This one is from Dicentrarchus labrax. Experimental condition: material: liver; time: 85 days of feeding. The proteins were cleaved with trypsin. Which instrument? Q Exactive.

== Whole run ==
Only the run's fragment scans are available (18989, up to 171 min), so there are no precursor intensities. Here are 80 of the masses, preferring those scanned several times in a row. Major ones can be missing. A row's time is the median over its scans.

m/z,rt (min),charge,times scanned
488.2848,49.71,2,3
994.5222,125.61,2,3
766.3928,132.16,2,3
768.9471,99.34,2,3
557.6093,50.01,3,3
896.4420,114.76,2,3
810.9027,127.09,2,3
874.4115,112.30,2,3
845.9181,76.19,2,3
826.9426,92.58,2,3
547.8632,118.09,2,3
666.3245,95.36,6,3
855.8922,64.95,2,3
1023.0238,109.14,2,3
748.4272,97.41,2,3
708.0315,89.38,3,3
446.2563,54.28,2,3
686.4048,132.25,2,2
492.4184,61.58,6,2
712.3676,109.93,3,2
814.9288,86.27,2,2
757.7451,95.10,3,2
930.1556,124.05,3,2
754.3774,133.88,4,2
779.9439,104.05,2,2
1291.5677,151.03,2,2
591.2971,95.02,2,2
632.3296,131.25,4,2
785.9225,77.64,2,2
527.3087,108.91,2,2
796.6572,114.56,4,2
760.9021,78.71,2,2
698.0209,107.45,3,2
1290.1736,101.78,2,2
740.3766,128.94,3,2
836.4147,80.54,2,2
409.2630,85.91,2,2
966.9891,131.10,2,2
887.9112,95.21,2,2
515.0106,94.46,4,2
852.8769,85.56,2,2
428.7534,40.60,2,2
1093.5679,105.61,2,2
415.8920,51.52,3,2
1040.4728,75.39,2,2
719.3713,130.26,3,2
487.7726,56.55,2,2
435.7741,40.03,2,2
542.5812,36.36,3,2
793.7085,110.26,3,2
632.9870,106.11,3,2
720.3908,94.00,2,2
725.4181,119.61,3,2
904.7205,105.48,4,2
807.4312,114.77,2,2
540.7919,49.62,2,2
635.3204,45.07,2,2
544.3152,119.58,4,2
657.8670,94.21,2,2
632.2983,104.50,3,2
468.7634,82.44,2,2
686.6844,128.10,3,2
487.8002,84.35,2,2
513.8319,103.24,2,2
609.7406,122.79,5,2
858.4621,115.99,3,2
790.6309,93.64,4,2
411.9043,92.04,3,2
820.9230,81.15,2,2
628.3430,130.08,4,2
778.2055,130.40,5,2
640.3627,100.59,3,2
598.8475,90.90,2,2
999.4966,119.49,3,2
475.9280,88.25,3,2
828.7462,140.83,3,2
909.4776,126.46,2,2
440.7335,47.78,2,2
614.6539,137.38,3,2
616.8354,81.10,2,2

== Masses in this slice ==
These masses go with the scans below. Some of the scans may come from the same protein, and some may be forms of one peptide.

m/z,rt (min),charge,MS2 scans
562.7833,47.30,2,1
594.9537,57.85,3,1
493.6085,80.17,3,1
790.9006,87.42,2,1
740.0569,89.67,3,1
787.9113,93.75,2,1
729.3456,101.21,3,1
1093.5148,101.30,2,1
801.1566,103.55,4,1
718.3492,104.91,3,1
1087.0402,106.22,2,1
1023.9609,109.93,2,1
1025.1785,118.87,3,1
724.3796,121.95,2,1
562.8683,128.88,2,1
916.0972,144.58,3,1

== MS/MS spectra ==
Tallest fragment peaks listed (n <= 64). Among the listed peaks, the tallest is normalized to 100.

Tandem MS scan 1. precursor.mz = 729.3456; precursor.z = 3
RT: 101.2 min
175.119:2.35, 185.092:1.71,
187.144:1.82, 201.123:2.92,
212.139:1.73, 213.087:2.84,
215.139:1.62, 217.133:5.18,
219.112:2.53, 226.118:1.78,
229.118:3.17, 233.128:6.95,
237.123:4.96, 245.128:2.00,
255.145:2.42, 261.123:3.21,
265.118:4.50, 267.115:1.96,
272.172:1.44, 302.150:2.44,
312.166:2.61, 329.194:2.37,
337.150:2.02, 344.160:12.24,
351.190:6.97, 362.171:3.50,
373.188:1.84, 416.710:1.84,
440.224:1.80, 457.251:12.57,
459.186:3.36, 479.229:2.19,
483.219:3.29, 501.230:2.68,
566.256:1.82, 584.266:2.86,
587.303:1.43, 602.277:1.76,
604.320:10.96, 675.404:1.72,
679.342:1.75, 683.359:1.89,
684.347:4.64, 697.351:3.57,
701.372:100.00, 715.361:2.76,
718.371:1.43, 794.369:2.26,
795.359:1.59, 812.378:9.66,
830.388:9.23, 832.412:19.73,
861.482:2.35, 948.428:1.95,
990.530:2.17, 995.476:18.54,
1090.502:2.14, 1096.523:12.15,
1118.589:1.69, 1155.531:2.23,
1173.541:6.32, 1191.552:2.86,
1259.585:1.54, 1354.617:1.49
Identified fragments:
- 175.119: y1
- 185.092: internal-DP-CO
- 187.144: internal-TI-CO
- 201.123: internal-ID-CO
- 213.087: internal-DP
- 215.139: internal-TI
- 217.133: internal-PF-CO
- 226.118: internal-AGP
- 229.118: internal-ID
- 233.128: internal-PY-CO
- 237.123: internal-YT-CO
- 245.128: internal-PF
- 255.145: y2-NH3
- 261.123: internal-PY
- 265.118: internal-YT
- 272.172: y2
- 302.150: internal-PFG
- 312.166: y3-NH3
- 329.194: y3
- 344.160: internal-PYT-H2O
- 351.190: y7^2
- 362.171: internal-PYT
- 373.188: internal-PFGA
- 416.710: y8^2
- 440.224: y5-NH3
- 457.251: y5
- 483.219: b4-H2O
- 501.230: b4
- 584.266: b5-H2O
- 602.277: b5
- 604.320: y6
- 684.347: y7-NH3
- 697.351: b6-H2O
- 701.372: y7
- 715.361: b6
- 812.378: b7-H2O
- 830.388: b7
- 832.412: y8
- 995.476: y9
- 1090.502: b9
- 1096.523: y10
- 1173.541: b10-H2O
- 1191.552: b10
- 1259.585: y11
- 1354.617: b11
Putative peptide: ENKETIDPYTYMPFGAGPR - confident

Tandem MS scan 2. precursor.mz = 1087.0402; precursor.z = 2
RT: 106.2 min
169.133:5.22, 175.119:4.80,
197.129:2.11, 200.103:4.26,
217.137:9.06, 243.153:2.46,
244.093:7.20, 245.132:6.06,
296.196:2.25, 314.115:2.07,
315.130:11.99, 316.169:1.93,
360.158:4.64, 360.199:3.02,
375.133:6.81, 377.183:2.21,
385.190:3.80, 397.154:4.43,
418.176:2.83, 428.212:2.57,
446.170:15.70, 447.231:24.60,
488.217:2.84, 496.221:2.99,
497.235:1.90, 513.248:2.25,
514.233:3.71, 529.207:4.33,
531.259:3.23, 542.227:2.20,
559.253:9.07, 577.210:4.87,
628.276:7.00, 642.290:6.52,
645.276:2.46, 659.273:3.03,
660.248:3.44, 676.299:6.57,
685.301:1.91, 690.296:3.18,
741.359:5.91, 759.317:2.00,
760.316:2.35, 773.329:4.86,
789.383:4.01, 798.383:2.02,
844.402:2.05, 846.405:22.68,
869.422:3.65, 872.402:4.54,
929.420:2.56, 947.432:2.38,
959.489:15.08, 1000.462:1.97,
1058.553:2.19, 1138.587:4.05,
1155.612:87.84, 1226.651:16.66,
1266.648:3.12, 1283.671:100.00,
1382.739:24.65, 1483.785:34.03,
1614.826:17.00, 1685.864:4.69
Identified fragments:
- 169.133: internal-PV-CO
- 175.119: y1
- 197.129: internal-PV
- 200.103: internal-QA
- 217.137: a2
- 244.093: internal-DQ
- 245.132: b2
- 315.130: internal-DQA
- 360.158: b3
- 360.199: y4
- 375.133: internal-MDQ
- 446.170: internal-MDQA
- 447.231: y5
- 488.217: b4
- 531.259: a5
- 542.227: b5-NH3
- 559.253: b5
- 659.273: y7-NH3
- 676.299: y7
- 690.296: b6
- 773.329: b7-H2O
- 789.383: y8
- 846.405: y9
- 872.402: b8-H2O
- 929.420: b9-H2O
- 947.432: b9
- 959.489: y10
- 1000.462: b10-H2O
- 1058.553: y11
- 1138.587: y12-NH3
- 1155.612: y12
- 1226.651: y13
- 1266.648: y14-NH3
- 1283.671: y14
- 1382.739: y15
- 1483.785: y16
- 1614.826: y17
- 1685.864: y18
Putative peptide: IMDQAMTVGAPVIGLNDSGGAR - confident

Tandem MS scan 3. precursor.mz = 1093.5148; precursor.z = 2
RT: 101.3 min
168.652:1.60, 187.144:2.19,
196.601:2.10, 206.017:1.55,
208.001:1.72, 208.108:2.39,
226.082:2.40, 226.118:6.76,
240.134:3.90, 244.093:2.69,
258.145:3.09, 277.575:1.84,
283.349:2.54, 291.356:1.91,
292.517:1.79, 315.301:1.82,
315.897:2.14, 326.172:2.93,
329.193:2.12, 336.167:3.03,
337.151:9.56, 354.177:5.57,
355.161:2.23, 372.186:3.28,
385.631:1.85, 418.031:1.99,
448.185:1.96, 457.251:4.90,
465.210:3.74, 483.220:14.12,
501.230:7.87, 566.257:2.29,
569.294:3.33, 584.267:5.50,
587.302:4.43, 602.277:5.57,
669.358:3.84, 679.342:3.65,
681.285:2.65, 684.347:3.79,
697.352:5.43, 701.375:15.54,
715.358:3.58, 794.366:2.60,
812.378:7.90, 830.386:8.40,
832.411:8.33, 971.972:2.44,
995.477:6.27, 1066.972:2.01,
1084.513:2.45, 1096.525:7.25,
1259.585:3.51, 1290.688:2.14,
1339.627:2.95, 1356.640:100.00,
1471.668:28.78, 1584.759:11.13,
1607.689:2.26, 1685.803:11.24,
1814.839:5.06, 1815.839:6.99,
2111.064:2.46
Same neutral mass as scan 1, in a different charge state and at about the same time. Recurring here: that scan's b7, y3, y5, y7, y8, y9, y10 and y11.
Identified fragments:
- 226.082: b2-H2O
- 226.118: internal-AGP
- 240.134: internal-KE-H2O
- 244.093: b2
- 258.145: internal-KE
- 326.172: internal-IDP
- 329.193: y3
- 354.177: b3-H2O
- 355.161: b3-NH3
- 372.186: b3
- 457.251: y5
- 483.220: b4-H2O
- 501.230: b4
- 584.267: b5-H2O
- 602.277: b5
- 684.347: y7-NH3
- 697.352: b6-H2O
- 701.375: y7
- 715.358: b6
- 812.378: b7-H2O
- 830.386: b7
- 832.411: y8
- 971.972: y17^2
- 995.477: y9
- 1084.513: precursor-H2O^2
- 1096.525: y10
- 1259.585: y11
- 1356.640: y12
- 1471.668: y13
- 1584.759: y14
- 1685.803: y15
- 1814.839: y16
- 1815.839: y16 13C
Putative peptide: ENKETIDPYTYMPFGAGPR - confident

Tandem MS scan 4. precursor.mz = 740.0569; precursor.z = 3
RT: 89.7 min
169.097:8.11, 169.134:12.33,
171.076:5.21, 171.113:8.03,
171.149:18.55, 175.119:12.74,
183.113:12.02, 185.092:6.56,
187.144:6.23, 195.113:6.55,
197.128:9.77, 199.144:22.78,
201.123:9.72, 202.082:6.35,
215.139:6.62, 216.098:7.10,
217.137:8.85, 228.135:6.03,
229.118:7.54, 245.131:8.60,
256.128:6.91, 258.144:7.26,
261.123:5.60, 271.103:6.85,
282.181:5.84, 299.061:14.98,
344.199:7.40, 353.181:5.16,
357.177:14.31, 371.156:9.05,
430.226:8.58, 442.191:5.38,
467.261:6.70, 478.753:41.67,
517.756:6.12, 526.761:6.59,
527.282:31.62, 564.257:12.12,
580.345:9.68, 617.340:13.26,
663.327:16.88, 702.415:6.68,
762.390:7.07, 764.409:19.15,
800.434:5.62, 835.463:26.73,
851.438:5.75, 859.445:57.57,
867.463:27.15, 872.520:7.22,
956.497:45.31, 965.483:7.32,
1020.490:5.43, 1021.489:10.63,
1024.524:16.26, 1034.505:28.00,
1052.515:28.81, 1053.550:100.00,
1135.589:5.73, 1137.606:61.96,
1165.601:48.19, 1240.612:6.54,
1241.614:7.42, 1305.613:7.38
Identified fragments:
- 169.134: internal-PV-CO
- 171.149: internal-VV-CO
- 175.119: y1
- 183.113: internal-SL-H2O
- 195.113: internal-PP
- 197.128: internal-PV
- 199.144: internal-VV
- 201.123: internal-SL
- 202.082: internal-SN
- 261.123: internal-PY
- 430.226: y8^2
- 478.753: y9^2
- 517.756: b9-H2O^2
- 526.761: b9^2
- 527.282: y10^2
- 564.257: y5
- 617.340: b5
- 663.327: y6
- 762.390: y7
- 764.409: b6
- 851.438: b7
- 859.445: y8
- 956.497: y9
- 965.483: b8
- 1024.524: a9
- 1034.505: b9-H2O
- 1052.515: b9
- 1053.550: y10
- 1137.606: a10
- 1165.601: b10
Putative peptide: SRPYLFSNSLPPPVVGC(+57.02)ATR - fairly confident

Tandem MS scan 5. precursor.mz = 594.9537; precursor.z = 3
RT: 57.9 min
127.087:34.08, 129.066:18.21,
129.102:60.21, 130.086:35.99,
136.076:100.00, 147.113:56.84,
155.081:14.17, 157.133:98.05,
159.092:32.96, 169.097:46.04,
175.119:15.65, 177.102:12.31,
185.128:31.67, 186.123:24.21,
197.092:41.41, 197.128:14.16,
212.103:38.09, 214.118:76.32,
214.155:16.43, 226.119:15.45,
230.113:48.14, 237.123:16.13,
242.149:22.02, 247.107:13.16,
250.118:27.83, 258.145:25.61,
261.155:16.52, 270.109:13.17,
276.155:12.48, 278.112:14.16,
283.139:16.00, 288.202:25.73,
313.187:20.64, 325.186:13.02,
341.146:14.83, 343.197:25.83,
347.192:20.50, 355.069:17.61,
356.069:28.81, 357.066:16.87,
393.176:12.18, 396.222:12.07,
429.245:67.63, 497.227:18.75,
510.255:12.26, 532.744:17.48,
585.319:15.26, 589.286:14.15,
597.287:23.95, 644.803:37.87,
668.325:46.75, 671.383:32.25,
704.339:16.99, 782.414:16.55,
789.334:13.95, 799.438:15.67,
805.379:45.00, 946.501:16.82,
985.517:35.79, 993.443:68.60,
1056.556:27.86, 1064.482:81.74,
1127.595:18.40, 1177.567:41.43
Identified fragments: no ion series assigned
Putative peptide: unidentified

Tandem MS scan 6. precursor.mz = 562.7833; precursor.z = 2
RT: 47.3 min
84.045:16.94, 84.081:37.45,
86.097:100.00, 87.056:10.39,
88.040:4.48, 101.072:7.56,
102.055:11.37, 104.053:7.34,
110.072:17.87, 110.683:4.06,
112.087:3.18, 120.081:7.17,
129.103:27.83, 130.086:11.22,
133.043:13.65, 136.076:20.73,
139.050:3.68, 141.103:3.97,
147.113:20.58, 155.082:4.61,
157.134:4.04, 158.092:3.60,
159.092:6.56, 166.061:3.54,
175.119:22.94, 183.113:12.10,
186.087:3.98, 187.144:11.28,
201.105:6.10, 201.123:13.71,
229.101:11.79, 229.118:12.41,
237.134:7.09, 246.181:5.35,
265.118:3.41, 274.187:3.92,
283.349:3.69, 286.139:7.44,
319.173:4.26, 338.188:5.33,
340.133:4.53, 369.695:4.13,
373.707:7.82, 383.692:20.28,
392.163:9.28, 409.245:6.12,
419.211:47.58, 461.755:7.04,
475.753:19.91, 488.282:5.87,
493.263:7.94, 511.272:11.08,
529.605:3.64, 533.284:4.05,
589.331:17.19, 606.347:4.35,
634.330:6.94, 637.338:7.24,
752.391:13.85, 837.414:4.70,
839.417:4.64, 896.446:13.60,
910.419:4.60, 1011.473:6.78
Identified fragments:
- 84.045: imm. E-H2O
- 86.097: imm. L/I
- 88.040: imm. D
- 102.055: imm. E
- 112.087: imm. R-NH3
- 136.076: imm. Y
- 158.092: y1-NH3
- 175.119: y1
- 201.123: a2
- 229.118: b2
- 286.139: b3
- 488.282: y4
- 589.331: y5
- 752.391: y6
- 839.417: y7
- 896.446: y8
- 1011.473: y9
Putative peptide: LDGSYTEAIR - confident

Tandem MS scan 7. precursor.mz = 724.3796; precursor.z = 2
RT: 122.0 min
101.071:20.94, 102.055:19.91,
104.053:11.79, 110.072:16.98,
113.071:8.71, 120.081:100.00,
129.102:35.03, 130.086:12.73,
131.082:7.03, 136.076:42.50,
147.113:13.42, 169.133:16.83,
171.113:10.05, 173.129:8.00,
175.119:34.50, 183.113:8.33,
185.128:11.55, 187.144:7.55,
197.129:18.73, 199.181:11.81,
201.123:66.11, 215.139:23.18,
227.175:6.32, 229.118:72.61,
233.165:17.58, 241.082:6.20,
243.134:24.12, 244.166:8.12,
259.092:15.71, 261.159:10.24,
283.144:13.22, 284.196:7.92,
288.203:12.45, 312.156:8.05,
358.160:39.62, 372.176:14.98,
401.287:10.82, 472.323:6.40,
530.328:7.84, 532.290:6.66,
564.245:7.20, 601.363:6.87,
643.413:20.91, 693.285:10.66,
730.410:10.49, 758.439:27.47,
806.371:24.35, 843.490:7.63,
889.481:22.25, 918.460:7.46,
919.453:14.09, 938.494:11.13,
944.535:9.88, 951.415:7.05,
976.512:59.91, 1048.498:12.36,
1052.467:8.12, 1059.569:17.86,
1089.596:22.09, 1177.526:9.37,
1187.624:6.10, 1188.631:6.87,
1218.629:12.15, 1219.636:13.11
Identified fragments:
- 102.055: imm. E
- 104.053: imm. M
- 175.119: y1
- 201.123: a2
- 229.118: b2
- 288.203: y2
- 358.160: b3
- 372.176: internal-EEL
- 401.287: y3
- 530.328: y4
- 643.413: y5
- 758.439: y6
- 889.481: y7
- 976.512: y8
- 1089.596: y9
- 1218.629: y10
- 1219.636: y10 13C
Putative peptide: VEELSMDLEILR via the M+1 peak - confident

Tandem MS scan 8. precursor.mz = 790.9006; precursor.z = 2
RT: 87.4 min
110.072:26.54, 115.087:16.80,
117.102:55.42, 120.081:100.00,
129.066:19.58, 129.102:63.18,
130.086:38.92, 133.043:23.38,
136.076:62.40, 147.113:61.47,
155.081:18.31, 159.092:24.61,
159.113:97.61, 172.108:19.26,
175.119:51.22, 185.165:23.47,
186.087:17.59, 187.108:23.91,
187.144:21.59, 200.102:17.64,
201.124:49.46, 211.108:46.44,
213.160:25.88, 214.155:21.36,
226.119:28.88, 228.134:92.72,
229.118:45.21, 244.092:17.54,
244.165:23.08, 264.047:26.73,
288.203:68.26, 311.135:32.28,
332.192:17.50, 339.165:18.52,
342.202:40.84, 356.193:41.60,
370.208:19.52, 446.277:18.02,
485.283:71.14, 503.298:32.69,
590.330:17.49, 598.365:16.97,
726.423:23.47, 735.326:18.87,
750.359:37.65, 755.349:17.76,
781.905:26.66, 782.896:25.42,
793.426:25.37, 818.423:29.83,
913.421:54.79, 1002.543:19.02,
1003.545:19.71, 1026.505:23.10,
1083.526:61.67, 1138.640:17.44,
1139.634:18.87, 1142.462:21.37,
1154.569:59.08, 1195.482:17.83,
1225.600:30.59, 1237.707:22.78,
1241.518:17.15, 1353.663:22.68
Identified fragments:
- 129.102: y1-H2O
- 130.086: y1-NH3
- 133.043: imm. C(cam)
- 136.076: imm. Y
- 147.113: y1
- 159.092: imm. W
- 200.102: internal-AAG
- 211.108: b2-NH3
- 228.134: b2
- 339.165: b3-NH3
- 356.193: b3
- 446.277: y3
- 485.283: y4-H2O
- 503.298: y4
- 590.330: y5
- 750.359: y6
- 913.421: y7
- 1026.505: y8
- 1083.526: y9
- 1154.569: y10
- 1225.600: y11
- 1353.663: y12
Putative peptide: VQQAAGLYC(+57.02)SGWLK - confident

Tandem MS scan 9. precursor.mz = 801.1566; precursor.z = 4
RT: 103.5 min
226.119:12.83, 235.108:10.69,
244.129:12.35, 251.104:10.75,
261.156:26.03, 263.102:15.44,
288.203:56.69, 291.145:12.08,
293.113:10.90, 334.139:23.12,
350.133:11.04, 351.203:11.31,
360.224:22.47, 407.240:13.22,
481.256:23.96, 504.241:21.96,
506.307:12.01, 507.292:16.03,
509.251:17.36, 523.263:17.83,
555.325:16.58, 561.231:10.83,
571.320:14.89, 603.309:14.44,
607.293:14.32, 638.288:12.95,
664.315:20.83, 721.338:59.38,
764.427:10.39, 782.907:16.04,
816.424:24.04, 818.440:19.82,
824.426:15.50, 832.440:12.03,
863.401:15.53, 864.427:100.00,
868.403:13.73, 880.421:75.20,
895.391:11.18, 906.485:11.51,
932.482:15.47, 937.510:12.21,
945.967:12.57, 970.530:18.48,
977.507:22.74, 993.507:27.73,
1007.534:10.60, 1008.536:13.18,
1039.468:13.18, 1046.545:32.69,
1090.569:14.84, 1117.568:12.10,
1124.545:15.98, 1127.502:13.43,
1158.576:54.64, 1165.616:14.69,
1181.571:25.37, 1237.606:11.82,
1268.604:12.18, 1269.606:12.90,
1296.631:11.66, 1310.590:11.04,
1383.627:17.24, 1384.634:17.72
Identified fragments:
- 504.241: y6
- 603.309: y7
- 782.907: y18^2
- 818.440: b7
- 832.440: y19^2
- 932.482: y21^2
- 1046.545: b9
- 1158.576: y14
Putative peptide: KVFTLDNLDYEAEVGVIHPGGTTAAVGGADGK - fairly confident
Likely also present: AFDSGM(+15.99)LPMEFVNK/2 at m/z 801.37, with y2 261.156, b3 334.139, y3 360.224, y4 507.292, y7 864.427, y8 977.507, y9 1124.545, y10 1181.571, y11 1268.604, y12 1383.627

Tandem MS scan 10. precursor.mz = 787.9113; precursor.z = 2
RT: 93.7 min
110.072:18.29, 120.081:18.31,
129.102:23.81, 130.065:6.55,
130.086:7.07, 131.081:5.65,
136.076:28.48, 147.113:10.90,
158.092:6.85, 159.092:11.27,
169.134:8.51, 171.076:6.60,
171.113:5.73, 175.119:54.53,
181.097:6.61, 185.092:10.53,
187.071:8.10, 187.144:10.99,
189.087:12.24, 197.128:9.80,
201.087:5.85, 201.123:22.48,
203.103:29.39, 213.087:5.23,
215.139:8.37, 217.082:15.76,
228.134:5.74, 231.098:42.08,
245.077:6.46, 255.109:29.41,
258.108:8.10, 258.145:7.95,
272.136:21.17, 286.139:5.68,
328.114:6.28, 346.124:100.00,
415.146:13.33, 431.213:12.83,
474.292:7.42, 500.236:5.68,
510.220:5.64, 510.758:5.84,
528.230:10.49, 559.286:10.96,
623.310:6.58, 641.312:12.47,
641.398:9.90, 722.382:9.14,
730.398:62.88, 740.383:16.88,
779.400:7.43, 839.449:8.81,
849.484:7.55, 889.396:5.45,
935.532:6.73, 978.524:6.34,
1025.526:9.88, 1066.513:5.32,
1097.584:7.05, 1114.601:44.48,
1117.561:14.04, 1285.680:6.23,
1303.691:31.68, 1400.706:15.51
Identified fragments:
- 120.081: imm. F
- 158.092: y1-NH3
- 175.119: y1
- 255.109: b2-NH3
- 272.136: b2
- 328.114: internal-EES-H2O
- 346.124: internal-EES
- 730.398: y12^2
- 779.400: precursor-NH3^2
- 849.484: y7
- 978.524: y8
- 1025.526: b9
- 1285.680: b11
- 1303.691: y11
- 1400.706: b12
Putative peptide: DRPVEESLVLFDR - confident

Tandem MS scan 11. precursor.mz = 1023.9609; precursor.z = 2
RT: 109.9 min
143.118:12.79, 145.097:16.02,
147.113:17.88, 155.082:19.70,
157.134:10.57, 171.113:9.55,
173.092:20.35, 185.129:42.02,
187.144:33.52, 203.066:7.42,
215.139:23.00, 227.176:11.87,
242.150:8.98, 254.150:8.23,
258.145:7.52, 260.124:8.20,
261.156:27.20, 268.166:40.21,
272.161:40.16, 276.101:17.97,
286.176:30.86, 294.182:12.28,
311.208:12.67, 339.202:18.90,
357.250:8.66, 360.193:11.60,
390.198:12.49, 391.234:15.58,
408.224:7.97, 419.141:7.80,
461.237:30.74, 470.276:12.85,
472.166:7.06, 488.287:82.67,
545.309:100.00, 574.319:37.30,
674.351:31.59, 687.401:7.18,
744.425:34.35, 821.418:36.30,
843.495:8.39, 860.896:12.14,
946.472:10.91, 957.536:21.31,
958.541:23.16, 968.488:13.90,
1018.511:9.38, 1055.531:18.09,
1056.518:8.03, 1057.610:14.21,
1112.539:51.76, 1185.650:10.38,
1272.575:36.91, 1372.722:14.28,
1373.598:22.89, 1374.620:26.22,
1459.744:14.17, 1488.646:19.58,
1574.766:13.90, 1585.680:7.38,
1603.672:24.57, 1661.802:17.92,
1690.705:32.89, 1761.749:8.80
Identified fragments:
- 145.097: internal-AT-CO
- 147.113: y1
- 155.082: internal-GP
- 157.134: a2
- 173.092: internal-AT
- 185.129: b2
- 203.066: internal-SD
- 260.124: internal-TAS
- 268.166: b3-H2O
- 286.176: b3
- 294.182: y2
- 339.202: b4-H2O
- 391.234: y3
- 419.141: internal-SDDT
- 470.276: y4-H2O
- 488.287: y4
- 545.309: y5
- 674.351: y6
- 821.418: y7
- 968.488: y8
- 1112.539: y10
- 1272.575: y11
- 1488.646: y13
- 1603.672: y14
- 1690.705: y15
- 1761.749: y16
Putative peptide: LATASDDTC(+57.02)GSFFEGPPFK - confident
Likely also present: TLGLSDSGEEVNVGILAEGGK/2 at m/z 1023.02, with b2 215.139, y3 261.156, b3 272.161, y4 390.198, y5 461.237, y6 574.319, y7 687.401, y8 744.425, y9 843.495, y10 957.536, y12 1185.650

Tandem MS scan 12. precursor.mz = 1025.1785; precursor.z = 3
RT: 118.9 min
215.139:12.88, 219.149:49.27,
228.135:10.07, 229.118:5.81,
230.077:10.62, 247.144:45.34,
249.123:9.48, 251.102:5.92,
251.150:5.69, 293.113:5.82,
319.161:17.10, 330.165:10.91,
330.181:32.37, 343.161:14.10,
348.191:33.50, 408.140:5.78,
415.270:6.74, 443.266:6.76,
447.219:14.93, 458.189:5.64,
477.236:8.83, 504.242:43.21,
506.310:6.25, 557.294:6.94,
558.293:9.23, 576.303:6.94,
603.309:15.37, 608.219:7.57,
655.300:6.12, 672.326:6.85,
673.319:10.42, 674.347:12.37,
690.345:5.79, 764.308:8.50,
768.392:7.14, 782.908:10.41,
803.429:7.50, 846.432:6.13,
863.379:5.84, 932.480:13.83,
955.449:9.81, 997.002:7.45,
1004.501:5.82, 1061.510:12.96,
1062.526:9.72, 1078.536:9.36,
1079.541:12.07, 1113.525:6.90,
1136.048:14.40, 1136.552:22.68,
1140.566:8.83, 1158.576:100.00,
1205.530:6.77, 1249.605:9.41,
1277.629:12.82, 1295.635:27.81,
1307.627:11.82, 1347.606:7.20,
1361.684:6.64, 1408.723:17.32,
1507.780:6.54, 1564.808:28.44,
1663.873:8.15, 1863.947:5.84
Compared with scan 9, this peptide measures about 128.08 Da lighter. Recurring here: scan 9's y6, y7, y14, y18^2 and y21^2. Moved by the same mass: that scan's b7 to 690.345 (b6 here).
Identified fragments:
- 215.139: internal-TL
- 219.149: a2
- 228.135: internal-NL
- 229.118: internal-LD
- 230.077: internal-DN
- 247.144: b2
- 249.123: internal-FT
- 251.150: internal-IH
- 293.113: internal-YE
- 319.161: y3
- 330.165: internal-TLD
- 330.181: b3-H2O
- 343.161: internal-LDN
- 348.191: b3
- 408.140: internal-DYE
- 443.266: b4-H2O
- 447.219: y5
- 458.189: internal-DNLD
- 477.236: internal-FTLD
- 504.242: y6
- 558.293: b5-H2O
- 576.303: b5
- 603.309: y7
- 673.319: b6-NH3
- 674.347: y8
- 690.345: b6
- 782.908: y18^2
- 803.429: b7
- 846.432: y10
- 932.480: y21^2
- 997.002: y22^2
- 1004.501: y12
- 1078.536: y23^2
- 1136.048: y24^2
- 1136.552: y24^2 13C
- 1140.566: y14-H2O
- 1158.576: y14
- 1249.605: y26^2
- 1277.629: y15-H2O
- 1295.635: y15
- 1408.723: y16
- 1507.780: y17
- 1564.808: y18
- 1663.873: y19
- 1863.947: y21
Putative peptide: VFTLDNLDYEAEVGVIHPGGTTAAVGGADGK - confident

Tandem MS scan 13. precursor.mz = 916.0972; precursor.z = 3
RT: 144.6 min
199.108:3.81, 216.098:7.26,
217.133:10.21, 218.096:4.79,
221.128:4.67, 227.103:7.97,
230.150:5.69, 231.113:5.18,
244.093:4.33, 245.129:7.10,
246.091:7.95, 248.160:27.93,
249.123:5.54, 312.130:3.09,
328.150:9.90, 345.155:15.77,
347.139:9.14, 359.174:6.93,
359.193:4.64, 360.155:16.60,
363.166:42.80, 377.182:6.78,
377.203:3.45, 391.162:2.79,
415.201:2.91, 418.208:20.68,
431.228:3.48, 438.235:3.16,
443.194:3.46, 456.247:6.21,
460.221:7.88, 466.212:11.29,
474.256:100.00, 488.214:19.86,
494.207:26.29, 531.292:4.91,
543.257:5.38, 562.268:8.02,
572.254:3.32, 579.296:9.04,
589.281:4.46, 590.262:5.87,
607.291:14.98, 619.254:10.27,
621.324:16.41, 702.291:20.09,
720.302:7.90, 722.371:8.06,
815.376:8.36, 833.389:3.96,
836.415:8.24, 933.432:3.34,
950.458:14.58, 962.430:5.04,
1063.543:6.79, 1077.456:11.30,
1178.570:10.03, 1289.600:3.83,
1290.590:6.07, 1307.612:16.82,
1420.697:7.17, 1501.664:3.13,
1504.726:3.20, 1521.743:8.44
Identified fragments:
- 199.108: internal-PE-CO
- 216.098: internal-TN
- 217.133: internal-PF-CO
- 218.096: internal-NM-CO
- 221.128: a2
- 227.103: internal-PE
- 230.150: y2-H2O
- 231.113: b2-H2O
- 244.093: internal-DQ
- 245.129: internal-PF
- 246.091: internal-NM
- 248.160: y2
- 249.123: b2
- 328.150: internal-PET
- 345.155: b3-H2O
- 347.139: internal-TNM
- 359.174: internal-NMI
- 359.193: y3-H2O
- 360.155: internal-PFD
- 363.166: b3
- 377.203: y3
- 391.162: internal-FDQ
- 456.247: y4-H2O
- 460.221: internal-TNMI
- 466.212: a4
- 474.256: y4
- 488.214: internal-PFDQ
- 494.207: b4
- 579.296: a5
- 589.281: b5-H2O
- 590.262: b5-NH3
- 607.291: b5
- 619.254: internal-PFDQM
- 621.324: y5
- 720.302: internal-PFDQMT
- 722.371: y6
- 833.389: y21^3
- 836.415: y7
- 933.432: y8-NH3
- 950.458: y8
- 1063.543: y9
- 1178.570: y10
- 1289.600: y11-H2O
- 1290.590: y11-NH3
- 1307.612: y11
- 1420.697: y12
- 1504.726: y13-NH3
- 1521.743: y13
Putative peptide: FTNMIPFDQMTIEDLNNTFPETK - confident

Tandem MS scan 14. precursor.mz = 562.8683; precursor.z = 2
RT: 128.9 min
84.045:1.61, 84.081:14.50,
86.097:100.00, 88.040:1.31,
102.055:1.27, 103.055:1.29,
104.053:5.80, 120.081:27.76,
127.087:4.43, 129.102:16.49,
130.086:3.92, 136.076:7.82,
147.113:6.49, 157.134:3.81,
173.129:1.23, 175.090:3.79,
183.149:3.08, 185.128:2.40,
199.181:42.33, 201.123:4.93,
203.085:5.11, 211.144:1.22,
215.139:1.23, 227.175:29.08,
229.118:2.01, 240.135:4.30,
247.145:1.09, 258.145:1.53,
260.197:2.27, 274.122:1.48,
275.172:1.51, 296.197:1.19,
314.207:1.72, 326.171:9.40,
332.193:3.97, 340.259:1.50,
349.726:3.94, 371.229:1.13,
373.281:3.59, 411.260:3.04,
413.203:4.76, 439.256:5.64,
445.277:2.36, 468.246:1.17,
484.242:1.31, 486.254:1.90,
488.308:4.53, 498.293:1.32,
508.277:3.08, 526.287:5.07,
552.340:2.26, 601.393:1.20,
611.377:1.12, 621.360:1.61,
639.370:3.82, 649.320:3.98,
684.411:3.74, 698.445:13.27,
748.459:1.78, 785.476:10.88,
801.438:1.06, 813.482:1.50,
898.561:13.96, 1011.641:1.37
Identified fragments:
- 84.081: imm. K-NH3
- 86.097: imm. L/I
- 88.040: imm. D
- 129.102: y1-H2O
- 130.086: y1-NH3
- 147.113: y1
- 173.129: internal-LS-CO
- 183.149: internal-PI-CO
- 199.181: a2
- 201.123: internal-LS
- 211.144: internal-PI
- 227.175: b2
- 229.118: internal-ID
- 260.197: y2
- 296.197: internal-LLS-H2O
- 314.207: internal-LLS
- 326.171: internal-PID
- 340.259: b3
- 349.726: y6^2
- 373.281: y3
- 411.260: internal-LLSP
- 413.203: internal-SPID
- 439.256: internal-PIDI
- 488.308: y4
- 552.340: internal-PIDIL
- 601.393: y5
- 698.445: y6
- 785.476: y7
- 898.561: y8
- 1011.641: y9
Putative peptide: ILLSPIDILK - confident

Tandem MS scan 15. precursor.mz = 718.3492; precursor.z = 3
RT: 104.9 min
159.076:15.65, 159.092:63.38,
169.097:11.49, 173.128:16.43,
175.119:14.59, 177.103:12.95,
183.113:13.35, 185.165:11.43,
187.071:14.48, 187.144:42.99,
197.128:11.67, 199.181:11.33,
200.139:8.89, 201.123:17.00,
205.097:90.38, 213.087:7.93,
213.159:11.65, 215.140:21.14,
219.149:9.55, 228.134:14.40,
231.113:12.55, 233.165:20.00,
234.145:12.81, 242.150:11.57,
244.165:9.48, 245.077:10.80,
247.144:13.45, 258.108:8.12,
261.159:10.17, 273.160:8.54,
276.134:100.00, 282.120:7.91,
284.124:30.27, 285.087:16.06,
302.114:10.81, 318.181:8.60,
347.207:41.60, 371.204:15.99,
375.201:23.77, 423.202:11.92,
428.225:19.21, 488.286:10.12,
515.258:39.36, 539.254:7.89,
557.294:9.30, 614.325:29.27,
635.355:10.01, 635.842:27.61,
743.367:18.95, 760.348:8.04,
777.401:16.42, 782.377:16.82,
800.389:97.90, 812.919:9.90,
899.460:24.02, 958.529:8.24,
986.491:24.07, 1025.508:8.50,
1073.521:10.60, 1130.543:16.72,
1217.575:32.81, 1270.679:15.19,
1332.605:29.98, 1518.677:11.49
Identified fragments:
- 159.076: internal-GE-CO
- 159.092: imm. W
- 177.103: a2
- 187.071: internal-GE
- 205.097: b2
- 219.149: internal-VF-CO
- 228.134: internal-GAV
- 233.165: internal-FL-CO
- 234.145: y2
- 247.144: internal-VF
- 261.159: internal-FL
- 276.134: b3
- 282.120: internal-SGH
- 302.114: internal-WD
- 318.181: internal-AVF
- 347.207: a4
- 371.204: y3
- 375.201: b4
- 428.225: y4
- 515.258: y5
- 614.325: y6
- 635.355: b6
- 743.367: y7
- 782.377: y8-H2O
- 800.389: y8
- 899.460: y9
- 986.491: y10
- 1073.521: y11
- 1130.543: y12
- 1217.575: y13
- 1332.605: y14
- 1518.677: y15
Putative peptide: FGAVFLWDSGSSVGEVSGHSK - confident

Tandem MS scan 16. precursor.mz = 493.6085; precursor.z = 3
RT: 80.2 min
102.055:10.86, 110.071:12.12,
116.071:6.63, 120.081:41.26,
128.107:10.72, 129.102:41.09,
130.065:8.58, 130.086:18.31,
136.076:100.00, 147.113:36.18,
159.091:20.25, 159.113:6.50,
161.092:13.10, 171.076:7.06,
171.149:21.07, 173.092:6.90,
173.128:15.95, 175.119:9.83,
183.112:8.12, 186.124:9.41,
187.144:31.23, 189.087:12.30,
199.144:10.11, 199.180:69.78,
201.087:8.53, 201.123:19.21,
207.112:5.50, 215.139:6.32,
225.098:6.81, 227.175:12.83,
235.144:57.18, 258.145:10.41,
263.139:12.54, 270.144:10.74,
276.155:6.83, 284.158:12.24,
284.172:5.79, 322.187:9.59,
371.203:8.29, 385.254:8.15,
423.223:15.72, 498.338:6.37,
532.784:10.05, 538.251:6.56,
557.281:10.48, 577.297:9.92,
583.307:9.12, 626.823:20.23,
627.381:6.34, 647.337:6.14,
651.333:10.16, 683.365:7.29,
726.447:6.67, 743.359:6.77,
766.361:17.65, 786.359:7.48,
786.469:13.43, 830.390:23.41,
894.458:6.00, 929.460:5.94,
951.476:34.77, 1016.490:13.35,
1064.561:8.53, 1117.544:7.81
Identified fragments:
- 102.055: imm. E
- 120.081: imm. F
- 129.102: y1-H2O
- 130.086: y1-NH3
- 147.113: y1
- 199.180: a2
- 227.175: b2
- 258.145: y2-H2O
- 276.155: y2
- 423.223: y3
- 532.784: y9^2
- 538.251: y4
- 583.307: y10^2
- 626.823: y11^2
- 651.333: y5
- 683.365: y12^2
- 766.361: y6
- 894.458: y7
- 951.476: y8
- 1064.561: y9
Putative peptide: LLSTIGKDLDFEK - confident

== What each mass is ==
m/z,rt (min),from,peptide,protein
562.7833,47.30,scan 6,LDGSYTEAIR,ktn1
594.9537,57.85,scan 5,not assigned,-
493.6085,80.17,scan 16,LLSTIGKDLDFEK,"Eukaryotic translation initiation factor 4 gamma, 1a (A0A8P4KB37)"
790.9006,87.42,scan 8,VQQAAGLYC(+57.02)SGWLK,fdxr
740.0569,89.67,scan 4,SRPYLFSNSLPPPVVGC(+57.02)ATR,gcat
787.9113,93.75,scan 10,DRPVEESLVLFDR,Glutamine--tRNA ligase (A0A8C4GPJ8)
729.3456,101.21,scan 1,ENKETIDPYTYMPFGAGPR,Cytochrome P450 3A (A0EPJ8)
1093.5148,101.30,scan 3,ENKETIDPYTYMPFGAGPR,Cytochrome P450 3A (A0EPJ8)
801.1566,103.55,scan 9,KVFTLDNLDYEAEVGVIHPGGTTAAVGGADGK,WDR1
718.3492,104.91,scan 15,FGAVFLWDSGSSVGEVSGHSK,WDR1
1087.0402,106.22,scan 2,IMDQAMTVGAPVIGLNDSGGAR,pccb
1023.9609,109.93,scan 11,LATASDDTC(+57.02)GSFFEGPPFK,WDR1
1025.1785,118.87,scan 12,VFTLDNLDYEAEVGVIHPGGTTAAVGGADGK,WDR1
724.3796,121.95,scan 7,VEELSMDLEILR via the M+1 peak,Dynactin subunit 1 (A0A8C4EDC8)
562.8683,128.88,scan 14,ILLSPIDILK,fdxr
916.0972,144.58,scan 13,FTNMIPFDQMTIEDLNNTFPETK,"ATP synthase subunit d, mitochondrial (A0A8C4GH83)"

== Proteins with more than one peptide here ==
- Scans 8 and 14: 2 peptides of NADPH:adrenodoxin oxidoreductase, mitochondrial (fdxr, A0A8C4DV11). These scans cover residues 202-211 and 395-408 of its 497 residues.
- Scans 9, 11, 12 and 15: 4 peptides of WD repeat-containing protein 1 (WDR1, E6ZG03). These scans cover residues 127-147, 162-180 and 443-474 of its 612 residues.